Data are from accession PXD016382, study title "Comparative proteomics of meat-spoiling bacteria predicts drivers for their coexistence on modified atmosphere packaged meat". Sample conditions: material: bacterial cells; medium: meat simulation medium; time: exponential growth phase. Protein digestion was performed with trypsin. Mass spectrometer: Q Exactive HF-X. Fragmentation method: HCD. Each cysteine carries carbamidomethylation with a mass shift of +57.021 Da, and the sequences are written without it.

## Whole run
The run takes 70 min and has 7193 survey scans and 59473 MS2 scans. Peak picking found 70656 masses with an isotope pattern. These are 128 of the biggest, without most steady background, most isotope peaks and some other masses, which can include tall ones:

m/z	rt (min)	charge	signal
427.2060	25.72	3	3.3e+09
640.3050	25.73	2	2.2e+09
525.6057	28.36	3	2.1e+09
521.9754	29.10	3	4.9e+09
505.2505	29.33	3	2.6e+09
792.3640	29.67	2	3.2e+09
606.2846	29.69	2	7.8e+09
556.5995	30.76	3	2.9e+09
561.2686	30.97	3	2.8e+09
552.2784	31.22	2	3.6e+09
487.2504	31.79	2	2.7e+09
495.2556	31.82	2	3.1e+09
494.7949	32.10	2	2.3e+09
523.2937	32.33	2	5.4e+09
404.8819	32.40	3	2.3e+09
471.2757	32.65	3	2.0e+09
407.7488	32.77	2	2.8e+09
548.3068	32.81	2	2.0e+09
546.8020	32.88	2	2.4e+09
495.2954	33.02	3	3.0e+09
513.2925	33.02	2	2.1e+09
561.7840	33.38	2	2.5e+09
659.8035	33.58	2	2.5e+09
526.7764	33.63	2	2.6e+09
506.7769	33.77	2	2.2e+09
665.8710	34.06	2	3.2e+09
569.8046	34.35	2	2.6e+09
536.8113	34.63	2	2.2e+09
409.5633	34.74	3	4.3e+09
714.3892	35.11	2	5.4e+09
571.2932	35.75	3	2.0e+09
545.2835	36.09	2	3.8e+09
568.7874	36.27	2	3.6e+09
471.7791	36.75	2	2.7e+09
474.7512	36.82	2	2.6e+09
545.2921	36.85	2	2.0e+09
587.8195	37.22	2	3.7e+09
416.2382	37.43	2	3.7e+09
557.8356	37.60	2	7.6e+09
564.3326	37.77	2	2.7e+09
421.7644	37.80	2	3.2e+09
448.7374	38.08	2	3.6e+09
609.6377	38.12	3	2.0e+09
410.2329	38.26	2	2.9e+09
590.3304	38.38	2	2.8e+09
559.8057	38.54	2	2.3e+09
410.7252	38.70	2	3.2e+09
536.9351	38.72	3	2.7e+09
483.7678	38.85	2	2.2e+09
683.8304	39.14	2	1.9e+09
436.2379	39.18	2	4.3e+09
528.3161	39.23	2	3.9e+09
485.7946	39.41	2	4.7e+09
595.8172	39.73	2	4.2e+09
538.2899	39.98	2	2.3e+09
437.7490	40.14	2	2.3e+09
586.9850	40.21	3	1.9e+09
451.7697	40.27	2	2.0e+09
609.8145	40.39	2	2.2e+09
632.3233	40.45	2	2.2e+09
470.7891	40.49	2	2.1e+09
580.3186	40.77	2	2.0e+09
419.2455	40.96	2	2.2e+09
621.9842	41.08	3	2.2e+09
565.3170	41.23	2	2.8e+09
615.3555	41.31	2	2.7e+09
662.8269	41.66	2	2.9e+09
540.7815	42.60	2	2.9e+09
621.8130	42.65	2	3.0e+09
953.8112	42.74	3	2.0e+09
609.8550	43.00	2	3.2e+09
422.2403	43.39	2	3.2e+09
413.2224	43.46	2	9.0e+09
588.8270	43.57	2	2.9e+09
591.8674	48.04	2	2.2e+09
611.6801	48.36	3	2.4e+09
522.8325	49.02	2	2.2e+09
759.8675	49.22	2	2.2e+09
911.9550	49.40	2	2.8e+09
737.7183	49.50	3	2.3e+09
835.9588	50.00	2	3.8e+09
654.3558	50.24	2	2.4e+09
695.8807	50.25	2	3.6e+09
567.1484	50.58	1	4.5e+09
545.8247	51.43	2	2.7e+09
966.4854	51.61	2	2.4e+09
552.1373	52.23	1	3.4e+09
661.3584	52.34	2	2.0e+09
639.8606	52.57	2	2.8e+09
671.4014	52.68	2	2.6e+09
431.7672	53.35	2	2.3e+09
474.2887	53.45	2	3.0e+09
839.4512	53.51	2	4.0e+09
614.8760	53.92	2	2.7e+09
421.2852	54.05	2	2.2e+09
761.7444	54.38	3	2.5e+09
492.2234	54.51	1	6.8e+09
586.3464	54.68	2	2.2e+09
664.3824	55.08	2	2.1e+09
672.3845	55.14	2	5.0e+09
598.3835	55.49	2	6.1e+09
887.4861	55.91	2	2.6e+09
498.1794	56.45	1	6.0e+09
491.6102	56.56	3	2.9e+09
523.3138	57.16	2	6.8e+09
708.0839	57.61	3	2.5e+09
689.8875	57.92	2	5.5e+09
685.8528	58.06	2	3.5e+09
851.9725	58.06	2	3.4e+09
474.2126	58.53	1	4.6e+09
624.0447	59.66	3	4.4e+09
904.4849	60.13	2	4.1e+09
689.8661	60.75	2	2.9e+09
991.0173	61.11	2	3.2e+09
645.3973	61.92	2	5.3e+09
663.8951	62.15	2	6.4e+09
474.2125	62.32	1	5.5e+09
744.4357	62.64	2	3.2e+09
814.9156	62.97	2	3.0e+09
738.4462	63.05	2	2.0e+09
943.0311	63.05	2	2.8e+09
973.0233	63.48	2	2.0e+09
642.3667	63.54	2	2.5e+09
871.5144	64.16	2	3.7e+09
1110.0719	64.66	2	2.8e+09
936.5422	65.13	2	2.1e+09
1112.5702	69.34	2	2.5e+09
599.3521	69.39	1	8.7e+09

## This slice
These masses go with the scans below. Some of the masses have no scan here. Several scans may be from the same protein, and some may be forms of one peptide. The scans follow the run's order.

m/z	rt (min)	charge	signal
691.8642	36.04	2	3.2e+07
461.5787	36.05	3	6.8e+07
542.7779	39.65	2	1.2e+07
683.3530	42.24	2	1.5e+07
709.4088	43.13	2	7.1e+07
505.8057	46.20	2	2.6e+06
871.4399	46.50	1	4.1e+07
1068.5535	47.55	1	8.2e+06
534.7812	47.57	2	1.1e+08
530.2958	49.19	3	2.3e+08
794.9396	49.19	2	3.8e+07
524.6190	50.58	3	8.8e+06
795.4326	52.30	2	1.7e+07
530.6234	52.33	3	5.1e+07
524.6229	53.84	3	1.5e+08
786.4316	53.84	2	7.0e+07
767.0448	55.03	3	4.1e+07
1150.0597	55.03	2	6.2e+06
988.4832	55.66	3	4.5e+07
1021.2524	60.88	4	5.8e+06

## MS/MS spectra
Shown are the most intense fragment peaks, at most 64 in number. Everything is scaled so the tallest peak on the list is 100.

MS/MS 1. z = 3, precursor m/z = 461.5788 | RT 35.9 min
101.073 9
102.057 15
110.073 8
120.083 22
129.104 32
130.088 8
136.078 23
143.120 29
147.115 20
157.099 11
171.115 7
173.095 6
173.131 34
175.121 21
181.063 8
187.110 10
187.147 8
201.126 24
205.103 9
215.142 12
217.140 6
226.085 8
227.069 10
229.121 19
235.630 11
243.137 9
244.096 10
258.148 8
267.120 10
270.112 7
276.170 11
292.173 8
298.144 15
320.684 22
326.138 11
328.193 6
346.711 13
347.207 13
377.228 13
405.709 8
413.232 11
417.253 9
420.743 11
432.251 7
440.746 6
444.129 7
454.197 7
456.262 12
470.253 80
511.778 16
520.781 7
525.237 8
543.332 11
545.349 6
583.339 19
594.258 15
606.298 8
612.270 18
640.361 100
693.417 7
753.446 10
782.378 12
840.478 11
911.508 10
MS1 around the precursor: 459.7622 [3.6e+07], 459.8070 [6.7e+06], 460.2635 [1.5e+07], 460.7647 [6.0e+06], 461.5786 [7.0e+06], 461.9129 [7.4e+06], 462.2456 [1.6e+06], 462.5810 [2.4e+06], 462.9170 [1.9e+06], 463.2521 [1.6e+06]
Likeliest peptide: QDVEASIGIGHTR (confident)
Fragment matches:
175.121 → y1
276.170 → y2
413.232 → y3
470.253 → y4
235.630 → y4^2
583.339 → y5
292.173 → y5^2
640.361 → y6
320.684 → y6^2
753.446 → y7
377.228 → y7^2
840.478 → y8
420.743 → y8^2
456.262 → y9^2
520.781 → y10^2
244.096 → b2
511.778 → y10-H2O^2
226.085 → b2-H2O
227.069 → b2-NH3
326.138 → b3-NH3
454.197 → b4-H2O
525.237 → b5-H2O
612.270 → b6-H2O
782.378 → b8-H2O
101.073 → a1
143.120 → int. IG-CO
171.115 → int. IG
173.131 → int. SI-CO
201.126 → int. SI
229.121 → int. VE
258.148 → int. SIG
102.057 → imm. E
110.073 → imm. H

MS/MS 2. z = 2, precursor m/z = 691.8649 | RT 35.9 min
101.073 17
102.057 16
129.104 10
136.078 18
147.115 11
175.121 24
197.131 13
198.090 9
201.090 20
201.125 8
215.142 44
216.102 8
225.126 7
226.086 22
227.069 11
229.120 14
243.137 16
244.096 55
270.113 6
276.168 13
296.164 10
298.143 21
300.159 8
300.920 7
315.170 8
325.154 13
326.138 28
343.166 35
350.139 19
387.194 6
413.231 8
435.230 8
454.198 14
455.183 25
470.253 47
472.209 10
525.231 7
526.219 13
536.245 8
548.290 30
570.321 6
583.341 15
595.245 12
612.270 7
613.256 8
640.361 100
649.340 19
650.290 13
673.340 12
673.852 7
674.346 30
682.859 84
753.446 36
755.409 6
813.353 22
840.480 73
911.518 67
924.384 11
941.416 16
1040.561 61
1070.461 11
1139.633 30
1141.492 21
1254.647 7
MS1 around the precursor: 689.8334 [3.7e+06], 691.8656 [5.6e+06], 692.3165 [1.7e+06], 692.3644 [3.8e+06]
Same neutral mass as scan 1, in a different charge state and at about the same time. Shared peaks include scan 1's y1, y2, y3, y4, y5, y6, y7 and y8.
Likeliest peptide: QDVEASIGIGHTR (confident)
Fragment matches:
175.121 → y1
276.168 → y2
413.231 → y3
470.253 → y4
583.341 → y5
640.361 → y6
753.446 → y7
840.480 → y8
911.518 → y9
1040.561 → y10
1139.633 → y11
570.321 → y11^2
244.096 → b2
343.166 → b3
472.209 → b4
226.086 → b2-H2O
227.069 → b2-NH3
325.154 → b3-H2O
326.138 → b3-NH3
454.198 → b4-H2O
455.183 → b4-NH3
526.219 → b5-NH3
612.270 → b6-H2O
613.256 → b6-NH3
101.073 → a1
216.102 → a2
315.170 → a3
682.859 → p-H2O^2
201.090 → int. EA
201.125 → int. SI
229.120 → int. VE
300.159 → int. VEA
387.194 → int. VEAS
102.057 → imm. E
Probably co-isolated: ELAEQYNMEEK, 2+, precursor 692.32. Ions: y1 147.115, b2 243.137, y4 536.245, y5 650.290, y6 813.353, y7 941.416, y8 1070.461, y9 1141.492

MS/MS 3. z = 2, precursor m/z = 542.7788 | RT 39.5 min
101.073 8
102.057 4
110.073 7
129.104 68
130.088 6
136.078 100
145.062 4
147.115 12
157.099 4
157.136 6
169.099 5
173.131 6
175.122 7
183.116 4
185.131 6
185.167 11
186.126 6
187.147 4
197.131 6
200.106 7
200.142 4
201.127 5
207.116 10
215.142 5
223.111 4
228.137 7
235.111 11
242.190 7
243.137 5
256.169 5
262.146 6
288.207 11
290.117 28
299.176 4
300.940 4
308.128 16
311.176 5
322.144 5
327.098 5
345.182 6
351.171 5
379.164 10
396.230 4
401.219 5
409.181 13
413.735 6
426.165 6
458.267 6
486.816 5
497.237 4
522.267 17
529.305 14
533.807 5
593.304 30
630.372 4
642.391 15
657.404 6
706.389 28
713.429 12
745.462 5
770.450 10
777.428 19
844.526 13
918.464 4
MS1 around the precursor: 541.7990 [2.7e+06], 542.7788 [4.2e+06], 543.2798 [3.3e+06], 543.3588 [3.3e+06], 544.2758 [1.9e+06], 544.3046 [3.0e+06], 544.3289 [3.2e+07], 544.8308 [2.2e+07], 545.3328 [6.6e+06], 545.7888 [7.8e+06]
Likeliest peptide: GSYALALM[Oxidation]DK (confident)
Fragment matches:
147.115 → y1
262.146 → y2
409.181 → y3
522.267 → y4
593.304 → y5
706.389 → y6
777.428 → y7
145.062 → b2
308.128 → b3
379.164 → b4
129.104 → y1-H2O
130.088 → y1-NH3
458.267 → y4-CH4SO
529.305 → y5-CH4SO
642.391 → y6-CH4SO
345.182 → y6-NH3^2
713.429 → y7-CH4SO
290.117 → b3-H2O
351.171 → a4
157.136 → int. AL-CO
185.131 → int. AL
207.116 → int. YA-CO
235.111 → int. YA
256.169 → int. ALA
322.144 → int. SYA
136.078 → imm. Y

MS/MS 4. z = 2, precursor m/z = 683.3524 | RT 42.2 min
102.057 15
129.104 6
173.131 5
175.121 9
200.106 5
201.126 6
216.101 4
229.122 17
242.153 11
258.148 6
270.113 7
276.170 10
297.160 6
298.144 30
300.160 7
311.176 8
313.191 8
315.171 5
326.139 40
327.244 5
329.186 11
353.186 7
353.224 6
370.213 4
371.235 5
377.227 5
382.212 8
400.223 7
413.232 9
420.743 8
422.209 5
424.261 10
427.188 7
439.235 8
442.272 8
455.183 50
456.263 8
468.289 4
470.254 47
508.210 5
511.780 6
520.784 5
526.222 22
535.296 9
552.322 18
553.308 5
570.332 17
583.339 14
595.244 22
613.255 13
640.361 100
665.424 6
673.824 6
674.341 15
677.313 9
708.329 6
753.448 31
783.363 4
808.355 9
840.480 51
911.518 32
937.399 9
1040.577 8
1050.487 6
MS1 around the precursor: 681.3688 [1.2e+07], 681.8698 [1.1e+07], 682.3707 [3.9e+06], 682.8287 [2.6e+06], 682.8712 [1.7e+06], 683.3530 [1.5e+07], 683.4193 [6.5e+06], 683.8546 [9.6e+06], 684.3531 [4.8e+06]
Compared with scan 1, this peptide measures about 17.02 Da lighter. The peaks in common include scan 1's y5, y6, y7, y7^2, y8, y8^2, y9^2 and y10^2.
Likeliest peptide: [Gln->pyro-Glu]-QDVEASIGIGHTR (confident)
Fragment matches:
175.121 → y1
276.170 → y2
413.232 → y3
470.254 → y4
583.339 → y5
640.361 → y6
753.448 → y7
377.227 → y7^2
840.480 → y8
420.743 → y8^2
911.518 → y9
456.263 → y9^2
520.784 → y10^2
326.139 → b3
455.183 → b4
526.222 → b5
613.255 → b6
783.363 → b8
511.780 → y10-H2O^2
508.210 → b5-H2O
595.244 → b6-H2O
708.329 → b7-H2O
298.144 → a3
427.188 → a4
674.341 → p-H2O^2
173.131 → int. SI-CO
201.126 → int. SI
229.122 → int. VE
258.148 → int. SIG
300.160 → int. VEA
329.186 → int. ASIG
371.235 → int. SIGI
102.057 → imm. E

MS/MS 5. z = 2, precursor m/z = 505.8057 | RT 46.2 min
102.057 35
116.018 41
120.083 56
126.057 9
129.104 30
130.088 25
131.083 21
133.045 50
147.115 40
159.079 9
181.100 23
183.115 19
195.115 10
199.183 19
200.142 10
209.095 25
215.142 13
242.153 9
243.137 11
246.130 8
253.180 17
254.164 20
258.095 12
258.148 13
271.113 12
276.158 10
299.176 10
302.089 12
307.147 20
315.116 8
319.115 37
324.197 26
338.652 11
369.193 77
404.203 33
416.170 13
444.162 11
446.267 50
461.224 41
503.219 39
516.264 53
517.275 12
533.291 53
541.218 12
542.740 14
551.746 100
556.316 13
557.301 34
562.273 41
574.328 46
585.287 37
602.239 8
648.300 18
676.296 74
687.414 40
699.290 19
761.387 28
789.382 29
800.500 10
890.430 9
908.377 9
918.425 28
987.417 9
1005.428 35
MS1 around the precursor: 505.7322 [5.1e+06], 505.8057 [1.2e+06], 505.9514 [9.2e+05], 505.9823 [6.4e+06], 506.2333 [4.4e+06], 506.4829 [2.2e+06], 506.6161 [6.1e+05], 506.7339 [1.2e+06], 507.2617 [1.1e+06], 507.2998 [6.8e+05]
Likeliest peptide: [Glu->pyro-Glu]-EVLLQGLEK (leaning)
Fragment matches:
147.115 → y1
276.158 → y2
446.267 → y4
574.328 → y5
687.414 → y6
800.500 → y7
324.197 → b3
129.104 → y1-H2O
130.088 → y1-NH3
258.148 → y2-H2O
556.316 → y5-H2O
557.301 → y5-NH3
183.115 → a2
102.057 → imm. E

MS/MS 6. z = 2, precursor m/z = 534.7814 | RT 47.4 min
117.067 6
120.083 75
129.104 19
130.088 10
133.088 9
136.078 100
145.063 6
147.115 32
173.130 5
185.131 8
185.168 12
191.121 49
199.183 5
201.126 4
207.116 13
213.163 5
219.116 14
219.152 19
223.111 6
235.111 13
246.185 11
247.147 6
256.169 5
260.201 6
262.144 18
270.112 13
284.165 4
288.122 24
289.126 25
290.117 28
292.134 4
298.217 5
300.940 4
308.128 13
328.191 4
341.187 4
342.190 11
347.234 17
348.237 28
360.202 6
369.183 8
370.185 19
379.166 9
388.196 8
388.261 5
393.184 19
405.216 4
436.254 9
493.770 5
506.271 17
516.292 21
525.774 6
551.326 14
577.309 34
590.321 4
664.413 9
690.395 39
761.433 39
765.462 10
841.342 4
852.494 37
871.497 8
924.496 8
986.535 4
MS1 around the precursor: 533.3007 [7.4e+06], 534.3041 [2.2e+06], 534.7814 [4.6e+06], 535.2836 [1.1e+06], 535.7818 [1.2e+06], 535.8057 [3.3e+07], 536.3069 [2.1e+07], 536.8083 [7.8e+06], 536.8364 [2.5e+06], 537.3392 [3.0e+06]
Compared with scan 3, the neutral mass is about 15.99 Da lighter. Recurring here: that scan's b2, b3, b4, y1 and y2. Moved by the same mass: scan 3's y3 to 393.184, y4 to 506.271, y5 to 577.309, y6 to 690.395, y7 to 761.433.
Likeliest peptide: GSYALALMDK (confident)
Fragment matches:
147.115 → y1
262.144 → y2
393.184 → y3
506.271 → y4
577.309 → y5
690.395 → y6
761.433 → y7
924.496 → y8
145.063 → b2
308.128 → b3
379.166 → b4
129.104 → y1-H2O
130.088 → y1-NH3
290.117 → b3-H2O
117.067 → a2
525.774 → p-H2O^2
256.169 → int. ALA
298.217 → int. LAL
136.078 → imm. Y

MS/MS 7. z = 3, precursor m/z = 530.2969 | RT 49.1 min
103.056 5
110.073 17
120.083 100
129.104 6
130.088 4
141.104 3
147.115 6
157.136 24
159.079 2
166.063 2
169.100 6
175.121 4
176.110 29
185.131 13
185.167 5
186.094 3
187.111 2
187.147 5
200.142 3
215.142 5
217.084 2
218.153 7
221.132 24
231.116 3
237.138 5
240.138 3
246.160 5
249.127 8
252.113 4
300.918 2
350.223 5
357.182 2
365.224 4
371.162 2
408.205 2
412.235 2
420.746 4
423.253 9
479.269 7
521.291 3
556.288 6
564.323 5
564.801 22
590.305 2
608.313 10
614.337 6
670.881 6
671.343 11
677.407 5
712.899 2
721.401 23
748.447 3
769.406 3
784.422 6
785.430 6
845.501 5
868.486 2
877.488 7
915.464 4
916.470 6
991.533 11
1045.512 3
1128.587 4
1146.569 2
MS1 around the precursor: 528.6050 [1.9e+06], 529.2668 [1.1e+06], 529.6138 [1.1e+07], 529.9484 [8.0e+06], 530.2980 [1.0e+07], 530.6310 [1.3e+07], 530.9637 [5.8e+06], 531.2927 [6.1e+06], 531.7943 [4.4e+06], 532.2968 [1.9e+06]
Likeliest peptide: FTLVHNGVIENFAK (confident)
Fragment matches:
147.115 → y1
218.153 → y2
365.224 → y3
479.269 → y4
240.138 → y4^2
608.313 → y5
721.401 → y6
877.488 → y8
991.533 → y9
1128.587 → y10
564.801 → y10^2
614.337 → y11^2
670.881 → y12^2
249.127 → b2
769.406 → b7
868.486 → b8
129.104 → y1-H2O
130.088 → y1-NH3
200.142 → y2-H2O
590.305 → y5-H2O
556.288 → y10-NH3^2
231.116 → b2-H2O
221.132 → a2
187.147 → int. TL-CO
215.142 → int. TL
237.138 → int. VH
252.113 → int. HN
350.223 → int. LVH
357.182 → int. IEN
408.205 → int. VHNG
110.073 → imm. H
120.083 → imm. F

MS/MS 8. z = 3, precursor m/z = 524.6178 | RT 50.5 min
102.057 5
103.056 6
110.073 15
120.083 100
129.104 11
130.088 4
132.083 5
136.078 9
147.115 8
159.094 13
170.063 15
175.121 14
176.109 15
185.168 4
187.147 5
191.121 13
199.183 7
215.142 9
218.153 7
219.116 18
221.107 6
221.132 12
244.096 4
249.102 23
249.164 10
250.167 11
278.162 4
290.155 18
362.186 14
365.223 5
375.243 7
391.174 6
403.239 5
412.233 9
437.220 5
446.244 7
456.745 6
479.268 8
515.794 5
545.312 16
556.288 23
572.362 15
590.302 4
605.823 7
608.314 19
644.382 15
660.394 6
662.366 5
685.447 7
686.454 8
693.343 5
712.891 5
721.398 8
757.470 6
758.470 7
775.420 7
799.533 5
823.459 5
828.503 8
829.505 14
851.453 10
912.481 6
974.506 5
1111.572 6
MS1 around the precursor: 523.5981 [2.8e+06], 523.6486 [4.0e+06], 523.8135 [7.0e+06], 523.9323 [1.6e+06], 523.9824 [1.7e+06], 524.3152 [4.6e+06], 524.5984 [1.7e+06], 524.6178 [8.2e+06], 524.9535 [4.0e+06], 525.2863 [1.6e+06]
Relative to scan 7, the neutral mass is about 17.04 Da lighter. The peaks in common include that scan's y1, y2, y3, y4, y5 and y6. Shifted by that mass, divided by the ion's charge: scan 7's b8 to 851.453, y9 to 974.506, y10 to 1111.572, y10^2 to 556.288, y11^2 to 605.823.
Likeliest peptide: FTLVHN[Ammonia-loss]GVIENFAK (leaning)
Fragment matches:
147.115 → y1
218.153 → y2
365.223 → y3
479.268 → y4
608.314 → y5
721.398 → y6
974.506 → y9
1111.572 → y10
556.288 → y10^2
605.823 → y11^2
662.366 → y12^2
712.891 → y13^2
851.453 → b8
129.104 → y1-H2O
130.088 → y1-NH3
590.302 → y5-H2O
221.132 → a2
823.459 → a8
102.057 → imm. E
110.073 → imm. H
120.083 → imm. F

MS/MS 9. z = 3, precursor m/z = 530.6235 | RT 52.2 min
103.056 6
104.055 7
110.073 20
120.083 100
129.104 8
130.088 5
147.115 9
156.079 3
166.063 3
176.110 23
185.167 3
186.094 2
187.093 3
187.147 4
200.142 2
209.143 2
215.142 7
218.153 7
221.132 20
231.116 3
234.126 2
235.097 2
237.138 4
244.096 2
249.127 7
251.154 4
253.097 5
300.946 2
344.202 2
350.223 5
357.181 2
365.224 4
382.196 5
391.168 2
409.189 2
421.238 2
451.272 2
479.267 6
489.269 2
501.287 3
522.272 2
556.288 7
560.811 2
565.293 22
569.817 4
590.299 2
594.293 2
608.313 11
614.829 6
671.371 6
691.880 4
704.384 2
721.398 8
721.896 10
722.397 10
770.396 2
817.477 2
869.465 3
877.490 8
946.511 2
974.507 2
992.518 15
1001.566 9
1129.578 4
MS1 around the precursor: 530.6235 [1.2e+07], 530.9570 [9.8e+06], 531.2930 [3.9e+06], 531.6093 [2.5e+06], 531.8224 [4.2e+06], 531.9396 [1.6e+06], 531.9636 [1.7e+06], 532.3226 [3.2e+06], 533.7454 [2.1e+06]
Relative to scan 7, the neutral mass is about 0.98 Da heavier. Recurring here: that scan's b2, y1, y2, y3, y4, y5, y6 and y8. Shifted by that mass, divided by the ion's charge: scan 7's b7 to 770.396, b8 to 869.465, y9 to 992.518, y10 to 1129.578, y10^2 to 565.293.
Likeliest peptide: FTLVHN[Deamidated]GVIENFAK (confident)
Fragment matches:
147.115 → y1
218.153 → y2
365.224 → y3
479.267 → y4
608.313 → y5
721.398 → y6
877.490 → y8
992.518 → y9
1129.578 → y10
565.293 → y10^2
614.829 → y11^2
671.371 → y12^2
721.896 → y13^2
249.127 → b2
770.396 → b7
869.465 → b8
129.104 → y1-H2O
130.088 → y1-NH3
200.142 → y2-H2O
590.299 → y5-H2O
974.507 → y9-H2O
556.288 → y10-H2O^2
231.116 → b2-H2O
344.202 → b3-H2O
221.132 → a2
187.147 → int. TL-CO
209.143 → int. VH-CO
215.142 → int. TL
237.138 → int. VH
244.096 → int. EN
253.097 → int. HN[Deamidated]
350.223 → int. LVH
357.181 → int. IEN
391.168 → int. ENF
409.189 → int. VHN[Deamidated]G
451.272 → int. TLVH
110.073 → imm. H
120.083 → imm. F
722.397 → y13^2 M+1

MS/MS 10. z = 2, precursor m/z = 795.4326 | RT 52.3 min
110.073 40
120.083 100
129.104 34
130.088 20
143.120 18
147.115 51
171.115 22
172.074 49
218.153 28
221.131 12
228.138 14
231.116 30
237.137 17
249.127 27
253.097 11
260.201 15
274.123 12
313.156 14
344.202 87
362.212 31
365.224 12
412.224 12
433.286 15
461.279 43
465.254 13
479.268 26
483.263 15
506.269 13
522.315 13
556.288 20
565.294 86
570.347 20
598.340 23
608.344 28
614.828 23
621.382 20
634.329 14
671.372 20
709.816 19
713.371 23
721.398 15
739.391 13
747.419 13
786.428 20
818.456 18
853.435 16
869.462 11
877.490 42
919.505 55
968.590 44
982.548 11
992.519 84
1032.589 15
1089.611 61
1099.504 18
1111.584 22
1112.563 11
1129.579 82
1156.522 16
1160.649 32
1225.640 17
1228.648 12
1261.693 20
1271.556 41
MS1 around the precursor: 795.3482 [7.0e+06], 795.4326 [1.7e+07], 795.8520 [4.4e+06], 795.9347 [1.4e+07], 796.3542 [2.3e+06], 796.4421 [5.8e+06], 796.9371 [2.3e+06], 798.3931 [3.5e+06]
The same neutral mass as scan 9, at another charge and at about the same time. Shared peaks include scan 9's y4, y6, y8, y9, y10, y10^2, y11^2 and y12^2.
Likeliest peptide: FTLVHN[Deamidated]GVIENFAK (confident)
Fragment matches:
147.115 → y1
218.153 → y2
365.224 → y3
479.268 → y4
721.398 → y6
877.490 → y8
992.519 → y9
1129.579 → y10
565.294 → y10^2
1228.648 → y11
614.828 → y11^2
671.372 → y12^2
249.127 → b2
362.212 → b3
461.279 → b4
598.340 → b5
713.371 → b6
869.462 → b8
982.548 → b9
1111.584 → b10
1225.640 → b11
129.104 → y1-H2O
130.088 → y1-NH3
556.288 → y10-H2O^2
231.116 → b2-H2O
344.202 → b3-H2O
483.263 → b9-NH3^2
221.131 → a2
433.286 → a4
570.347 → a5
786.428 → p-H2O^2
237.137 → int. VH
253.097 → int. HN[Deamidated]
465.254 → int. LVHN[Deamidated]
110.073 → imm. H
120.083 → imm. F

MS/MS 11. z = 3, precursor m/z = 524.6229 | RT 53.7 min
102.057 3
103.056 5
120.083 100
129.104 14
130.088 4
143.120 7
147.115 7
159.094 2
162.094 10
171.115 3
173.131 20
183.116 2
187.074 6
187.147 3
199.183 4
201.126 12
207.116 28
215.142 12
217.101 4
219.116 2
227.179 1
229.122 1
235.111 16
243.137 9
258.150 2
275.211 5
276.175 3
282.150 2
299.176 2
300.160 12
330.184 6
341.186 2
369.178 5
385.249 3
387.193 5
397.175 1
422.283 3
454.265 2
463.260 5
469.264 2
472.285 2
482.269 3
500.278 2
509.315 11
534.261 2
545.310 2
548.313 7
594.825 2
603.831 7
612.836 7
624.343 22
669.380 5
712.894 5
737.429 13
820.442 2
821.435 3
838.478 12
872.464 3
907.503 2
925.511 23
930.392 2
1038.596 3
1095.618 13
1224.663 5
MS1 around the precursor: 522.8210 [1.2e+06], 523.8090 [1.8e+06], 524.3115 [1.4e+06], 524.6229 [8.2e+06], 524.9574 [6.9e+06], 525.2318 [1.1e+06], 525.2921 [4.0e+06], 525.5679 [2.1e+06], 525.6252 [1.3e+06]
Likeliest peptide: FSLEGLSTIDSFKK (confident)
Fragment matches:
147.115 → y1
275.211 → y2
422.283 → y3
509.315 → y4
624.343 → y5
737.429 → y6
838.478 → y7
925.511 → y8
463.260 → y8^2
1038.596 → y9
1095.618 → y10
548.313 → y10^2
1224.663 → y11
612.836 → y11^2
669.380 → y12^2
712.894 → y13^2
235.111 → b2
534.261 → b5
129.104 → y1-H2O
130.088 → y1-NH3
907.503 → y8-H2O
603.831 → y11-H2O^2
217.101 → b2-H2O
330.184 → b3-H2O
207.116 → a2
143.120 → int. GL-CO
171.115 → int. GL
173.131 → int. SL-CO
183.116 → int. SL-H2O
187.074 → int. EG
187.147 → int. TI-CO
201.126 → int. SL
215.142 → int. TI
229.122 → int. ID
243.137 → int. LE
258.150 → int. GLS
276.175 → int. FK
282.150 → int. LEG-H2O
300.160 → int. LEG
387.193 → int. SLEG
102.057 → imm. E
120.083 → imm. F

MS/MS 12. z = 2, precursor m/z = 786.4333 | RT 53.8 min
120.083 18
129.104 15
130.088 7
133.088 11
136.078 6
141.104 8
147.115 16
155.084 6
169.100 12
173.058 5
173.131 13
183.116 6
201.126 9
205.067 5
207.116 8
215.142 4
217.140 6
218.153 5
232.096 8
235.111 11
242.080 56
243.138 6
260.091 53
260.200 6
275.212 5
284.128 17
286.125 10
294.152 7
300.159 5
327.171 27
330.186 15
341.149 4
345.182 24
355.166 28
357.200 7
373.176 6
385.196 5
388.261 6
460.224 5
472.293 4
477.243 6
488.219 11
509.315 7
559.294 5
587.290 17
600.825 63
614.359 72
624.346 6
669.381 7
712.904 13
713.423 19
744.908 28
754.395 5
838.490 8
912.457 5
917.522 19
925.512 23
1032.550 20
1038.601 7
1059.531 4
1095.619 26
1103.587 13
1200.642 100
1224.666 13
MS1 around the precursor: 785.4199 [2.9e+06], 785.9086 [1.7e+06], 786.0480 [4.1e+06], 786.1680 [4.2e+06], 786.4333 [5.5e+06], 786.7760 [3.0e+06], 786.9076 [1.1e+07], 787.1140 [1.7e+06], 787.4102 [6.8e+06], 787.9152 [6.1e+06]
The same neutral mass as scan 11, in a different charge state and at about the same time. Recurring here: that scan's y2, y4, y5, y8, y9, y10, y11 and y12^2.
Likeliest peptide: FSLEGLSTIDSFKK (confident)
Fragment matches:
147.115 → y1
275.212 → y2
509.315 → y4
624.346 → y5
925.512 → y8
1038.601 → y9
1095.619 → y10
1224.666 → y11
669.381 → y12^2
235.111 → b2
477.243 → b4
129.104 → y1-H2O
130.088 → y1-NH3
330.186 → b3-H2O
207.116 → a2
120.083 → imm. F

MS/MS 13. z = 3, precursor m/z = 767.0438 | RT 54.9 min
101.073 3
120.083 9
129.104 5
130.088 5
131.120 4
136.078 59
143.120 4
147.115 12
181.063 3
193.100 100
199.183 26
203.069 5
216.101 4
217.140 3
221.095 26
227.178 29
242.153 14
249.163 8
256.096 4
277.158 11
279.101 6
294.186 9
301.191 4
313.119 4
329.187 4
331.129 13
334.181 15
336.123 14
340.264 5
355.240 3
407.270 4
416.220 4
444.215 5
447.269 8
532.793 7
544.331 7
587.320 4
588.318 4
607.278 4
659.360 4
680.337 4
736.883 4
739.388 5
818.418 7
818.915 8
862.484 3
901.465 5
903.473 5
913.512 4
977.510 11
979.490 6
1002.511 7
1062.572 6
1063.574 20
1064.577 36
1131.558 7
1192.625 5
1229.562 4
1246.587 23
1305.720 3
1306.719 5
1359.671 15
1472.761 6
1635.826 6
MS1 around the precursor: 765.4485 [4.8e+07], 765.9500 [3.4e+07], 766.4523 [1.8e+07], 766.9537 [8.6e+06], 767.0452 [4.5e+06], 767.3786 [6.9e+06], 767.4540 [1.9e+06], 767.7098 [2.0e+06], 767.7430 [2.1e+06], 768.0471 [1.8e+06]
Likeliest peptide: GYDSAGIYLIDETNQDHLFK (confident)
Fragment matches:
147.115 → y1
294.186 → y2
407.270 → y3
544.331 → y4
659.360 → y5
901.465 → y7
1002.511 → y8
1131.558 → y9
1246.587 → y10
1359.671 → y11
680.337 → y11^2
1472.761 → y12
736.883 → y12^2
1635.826 → y13
818.418 → y13^2
903.473 → y15^2
221.095 → b2
336.123 → b3
129.104 → y1-H2O
130.088 → y1-NH3
277.158 → y2-NH3
1229.562 → y10-NH3
193.100 → a2
199.183 → int. LI-CO
203.069 → int. DS
216.101 → int. TN
227.178 → int. LI
242.153 → int. AGI
279.101 → int. YD
329.187 → int. SAGI
331.129 → int. DSAG
334.181 → int. GIY
447.269 → int. GIYL
101.073 → imm. Q
120.083 → imm. F
136.078 → imm. Y
818.915 → y13^2 M+1

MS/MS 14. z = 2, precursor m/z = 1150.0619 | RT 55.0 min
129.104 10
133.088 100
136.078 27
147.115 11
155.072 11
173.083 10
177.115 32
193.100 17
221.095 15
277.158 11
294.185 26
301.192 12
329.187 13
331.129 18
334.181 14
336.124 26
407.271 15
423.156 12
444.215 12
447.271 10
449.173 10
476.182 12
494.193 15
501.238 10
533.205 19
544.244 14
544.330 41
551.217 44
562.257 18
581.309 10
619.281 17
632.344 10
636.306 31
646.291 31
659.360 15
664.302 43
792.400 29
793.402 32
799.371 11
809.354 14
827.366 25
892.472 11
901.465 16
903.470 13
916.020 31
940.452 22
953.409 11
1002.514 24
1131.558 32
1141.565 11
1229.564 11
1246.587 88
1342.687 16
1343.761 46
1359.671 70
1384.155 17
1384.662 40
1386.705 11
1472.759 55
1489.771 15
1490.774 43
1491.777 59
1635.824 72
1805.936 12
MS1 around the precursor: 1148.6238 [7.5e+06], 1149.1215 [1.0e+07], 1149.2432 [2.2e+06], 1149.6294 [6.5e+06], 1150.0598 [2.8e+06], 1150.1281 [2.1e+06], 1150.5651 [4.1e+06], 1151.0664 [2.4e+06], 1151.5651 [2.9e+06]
Same neutral mass as scan 13, in a different charge state and at about the same time. Shared peaks include that scan's y7, y8, y9, y10, y11, y12, y13 and y15^2.
Likeliest peptide: GYDSAGIYLIDETNQDHLFK (confident)
Fragment matches:
147.115 → y1
294.185 → y2
407.271 → y3
544.330 → y4
659.360 → y5
901.465 → y7
1002.514 → y8
1131.558 → y9
1246.587 → y10
1359.671 → y11
1472.759 → y12
1635.824 → y13
1805.936 → y15
903.470 → y15^2
221.095 → b2
336.124 → b3
423.156 → b4
494.193 → b5
551.217 → b6
664.302 → b7
827.366 → b8
940.452 → b9
129.104 → y1-H2O
277.158 → y2-NH3
1229.564 → y10-NH3
476.182 → b5-H2O
533.205 → b6-H2O
646.291 → b7-H2O
809.354 → b8-H2O
193.100 → a2
636.306 → a7
799.371 → a8
329.187 → int. SAGI
331.129 → int. DSAG
334.181 → int. GIY
136.078 → imm. Y

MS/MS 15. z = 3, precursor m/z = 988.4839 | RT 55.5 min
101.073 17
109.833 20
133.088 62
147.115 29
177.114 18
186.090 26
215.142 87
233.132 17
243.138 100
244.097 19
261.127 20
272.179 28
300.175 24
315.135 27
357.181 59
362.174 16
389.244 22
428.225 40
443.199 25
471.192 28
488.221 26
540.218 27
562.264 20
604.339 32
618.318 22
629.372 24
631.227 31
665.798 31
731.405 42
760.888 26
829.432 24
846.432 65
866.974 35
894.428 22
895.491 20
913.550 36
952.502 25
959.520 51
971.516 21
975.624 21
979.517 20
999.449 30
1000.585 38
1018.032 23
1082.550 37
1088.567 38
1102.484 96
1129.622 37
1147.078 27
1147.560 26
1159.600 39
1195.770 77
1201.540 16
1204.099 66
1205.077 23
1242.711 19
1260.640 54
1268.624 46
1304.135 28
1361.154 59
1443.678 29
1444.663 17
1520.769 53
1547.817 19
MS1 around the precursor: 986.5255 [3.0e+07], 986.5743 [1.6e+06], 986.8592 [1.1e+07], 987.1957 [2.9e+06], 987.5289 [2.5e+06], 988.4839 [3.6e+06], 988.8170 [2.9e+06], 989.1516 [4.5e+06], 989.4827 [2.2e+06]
Likeliest peptide: IENAENEEMNRLPYTAEIDLNDLEK (confident)
Fragment matches:
147.115 → y1
389.244 → y3
618.318 → y5
731.405 → y6
846.432 → y7
959.520 → y8
1088.567 → y9
1159.600 → y10
1260.640 → y11
1520.769 → y13
760.888 → y13^2
895.491 → y15^2
952.502 → y16^2
1018.032 → y17^2
1082.550 → y18^2
1147.078 → y19^2
1204.099 → y20^2
1268.624 → y21^2
1304.135 → y22^2
1361.154 → y23^2
243.138 → b2
357.181 → b3
428.225 → b4
665.798 → b11^2
1443.678 → b12
215.142 → a2
186.090 → int. NA
233.132 → int. PY-CO
244.097 → int. EN
261.127 → int. PY
315.135 → int. ENA
362.174 → int. PYT

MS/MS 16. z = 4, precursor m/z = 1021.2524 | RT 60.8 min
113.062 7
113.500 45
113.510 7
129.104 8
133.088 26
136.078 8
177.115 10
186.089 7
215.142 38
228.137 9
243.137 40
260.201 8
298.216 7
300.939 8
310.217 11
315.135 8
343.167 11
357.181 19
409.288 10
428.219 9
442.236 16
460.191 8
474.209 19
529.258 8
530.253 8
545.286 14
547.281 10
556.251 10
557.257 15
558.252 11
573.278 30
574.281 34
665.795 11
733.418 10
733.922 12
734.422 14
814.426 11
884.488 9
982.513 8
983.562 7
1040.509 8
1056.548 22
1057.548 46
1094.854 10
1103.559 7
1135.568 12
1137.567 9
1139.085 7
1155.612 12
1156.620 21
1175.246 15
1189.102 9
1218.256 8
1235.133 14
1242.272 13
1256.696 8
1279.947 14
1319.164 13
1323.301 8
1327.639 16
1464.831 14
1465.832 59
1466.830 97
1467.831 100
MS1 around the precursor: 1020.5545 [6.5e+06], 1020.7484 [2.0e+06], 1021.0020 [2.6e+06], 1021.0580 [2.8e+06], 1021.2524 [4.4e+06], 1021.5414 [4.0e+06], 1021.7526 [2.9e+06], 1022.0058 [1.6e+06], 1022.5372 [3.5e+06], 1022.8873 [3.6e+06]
Likeliest peptide: IENAENEEMNRLPYTAEIDLNDLEKGTYPYYMLK selected as M+2 (fairly confident)
Fragment matches:
260.201 → y2
814.426 → y6
1135.568 → y9
1189.102 → y20^2
1319.164 → y22^2
1175.246 → y29^3
1218.256 → y30^3
1279.947 → y32^3
243.137 → b2
357.181 → b3
428.219 → b4
557.257 → b5
665.795 → b11^2
129.104 → y1-H2O
215.142 → a2
315.135 → int. ENA
343.167 → int. DLN
136.078 → imm. Y

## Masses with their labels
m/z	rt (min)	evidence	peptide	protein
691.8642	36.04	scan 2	QDVEASIGIGHTR	glmS
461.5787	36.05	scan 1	QDVEASIGIGHTR	glmS
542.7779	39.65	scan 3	GSYALALM[Oxidation]DK	glmS
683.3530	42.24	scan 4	[Gln->pyro-Glu]-QDVEASIGIGHTR	glmS
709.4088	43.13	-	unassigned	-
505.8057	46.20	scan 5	[Glu->pyro-Glu]-EVLLQGLEK (uncertain)	glmS, if the peptide is right
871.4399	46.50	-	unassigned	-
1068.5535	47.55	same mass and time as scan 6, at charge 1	GSYALALMDK	glmS
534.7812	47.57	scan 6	GSYALALMDK	glmS
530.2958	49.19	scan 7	FTLVHNGVIENFAK	glmS
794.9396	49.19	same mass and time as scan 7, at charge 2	FTLVHNGVIENFAK	glmS
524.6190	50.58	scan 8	FTLVHN[Ammonia-loss]GVIENFAK (uncertain)	glmS, if the peptide is right
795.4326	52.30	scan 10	FTLVHN[Deamidated]GVIENFAK	glmS
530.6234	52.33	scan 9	FTLVHN[Deamidated]GVIENFAK	glmS
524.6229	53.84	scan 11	FSLEGLSTIDSFKK	glmS
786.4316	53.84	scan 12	FSLEGLSTIDSFKK	glmS
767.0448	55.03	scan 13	GYDSAGIYLIDETNQDHLFK	glmS
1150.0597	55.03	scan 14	GYDSAGIYLIDETNQDHLFK	glmS
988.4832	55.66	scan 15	IENAENEEMNRLPYTAEIDLNDLEK	glmS
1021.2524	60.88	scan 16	IENAENEEMNRLPYTAEIDLNDLEKGTYPYYMLK selected as M+2	glmS

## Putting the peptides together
- Scans 1, 2, 3, 4, 6, 7, 9, 10, 11, 12, 13, 14, 15 and 16: 7 peptides of Glutamine--fructose-6-phosphate aminotransferase [isomerizing] (glmS, A0A5F0MH84). These scans cover residues 28-47, 61-73, 95-108, 135-148, 155-164 and 222-255 of its 601 residues. Scans 5 and 8 may belong here too.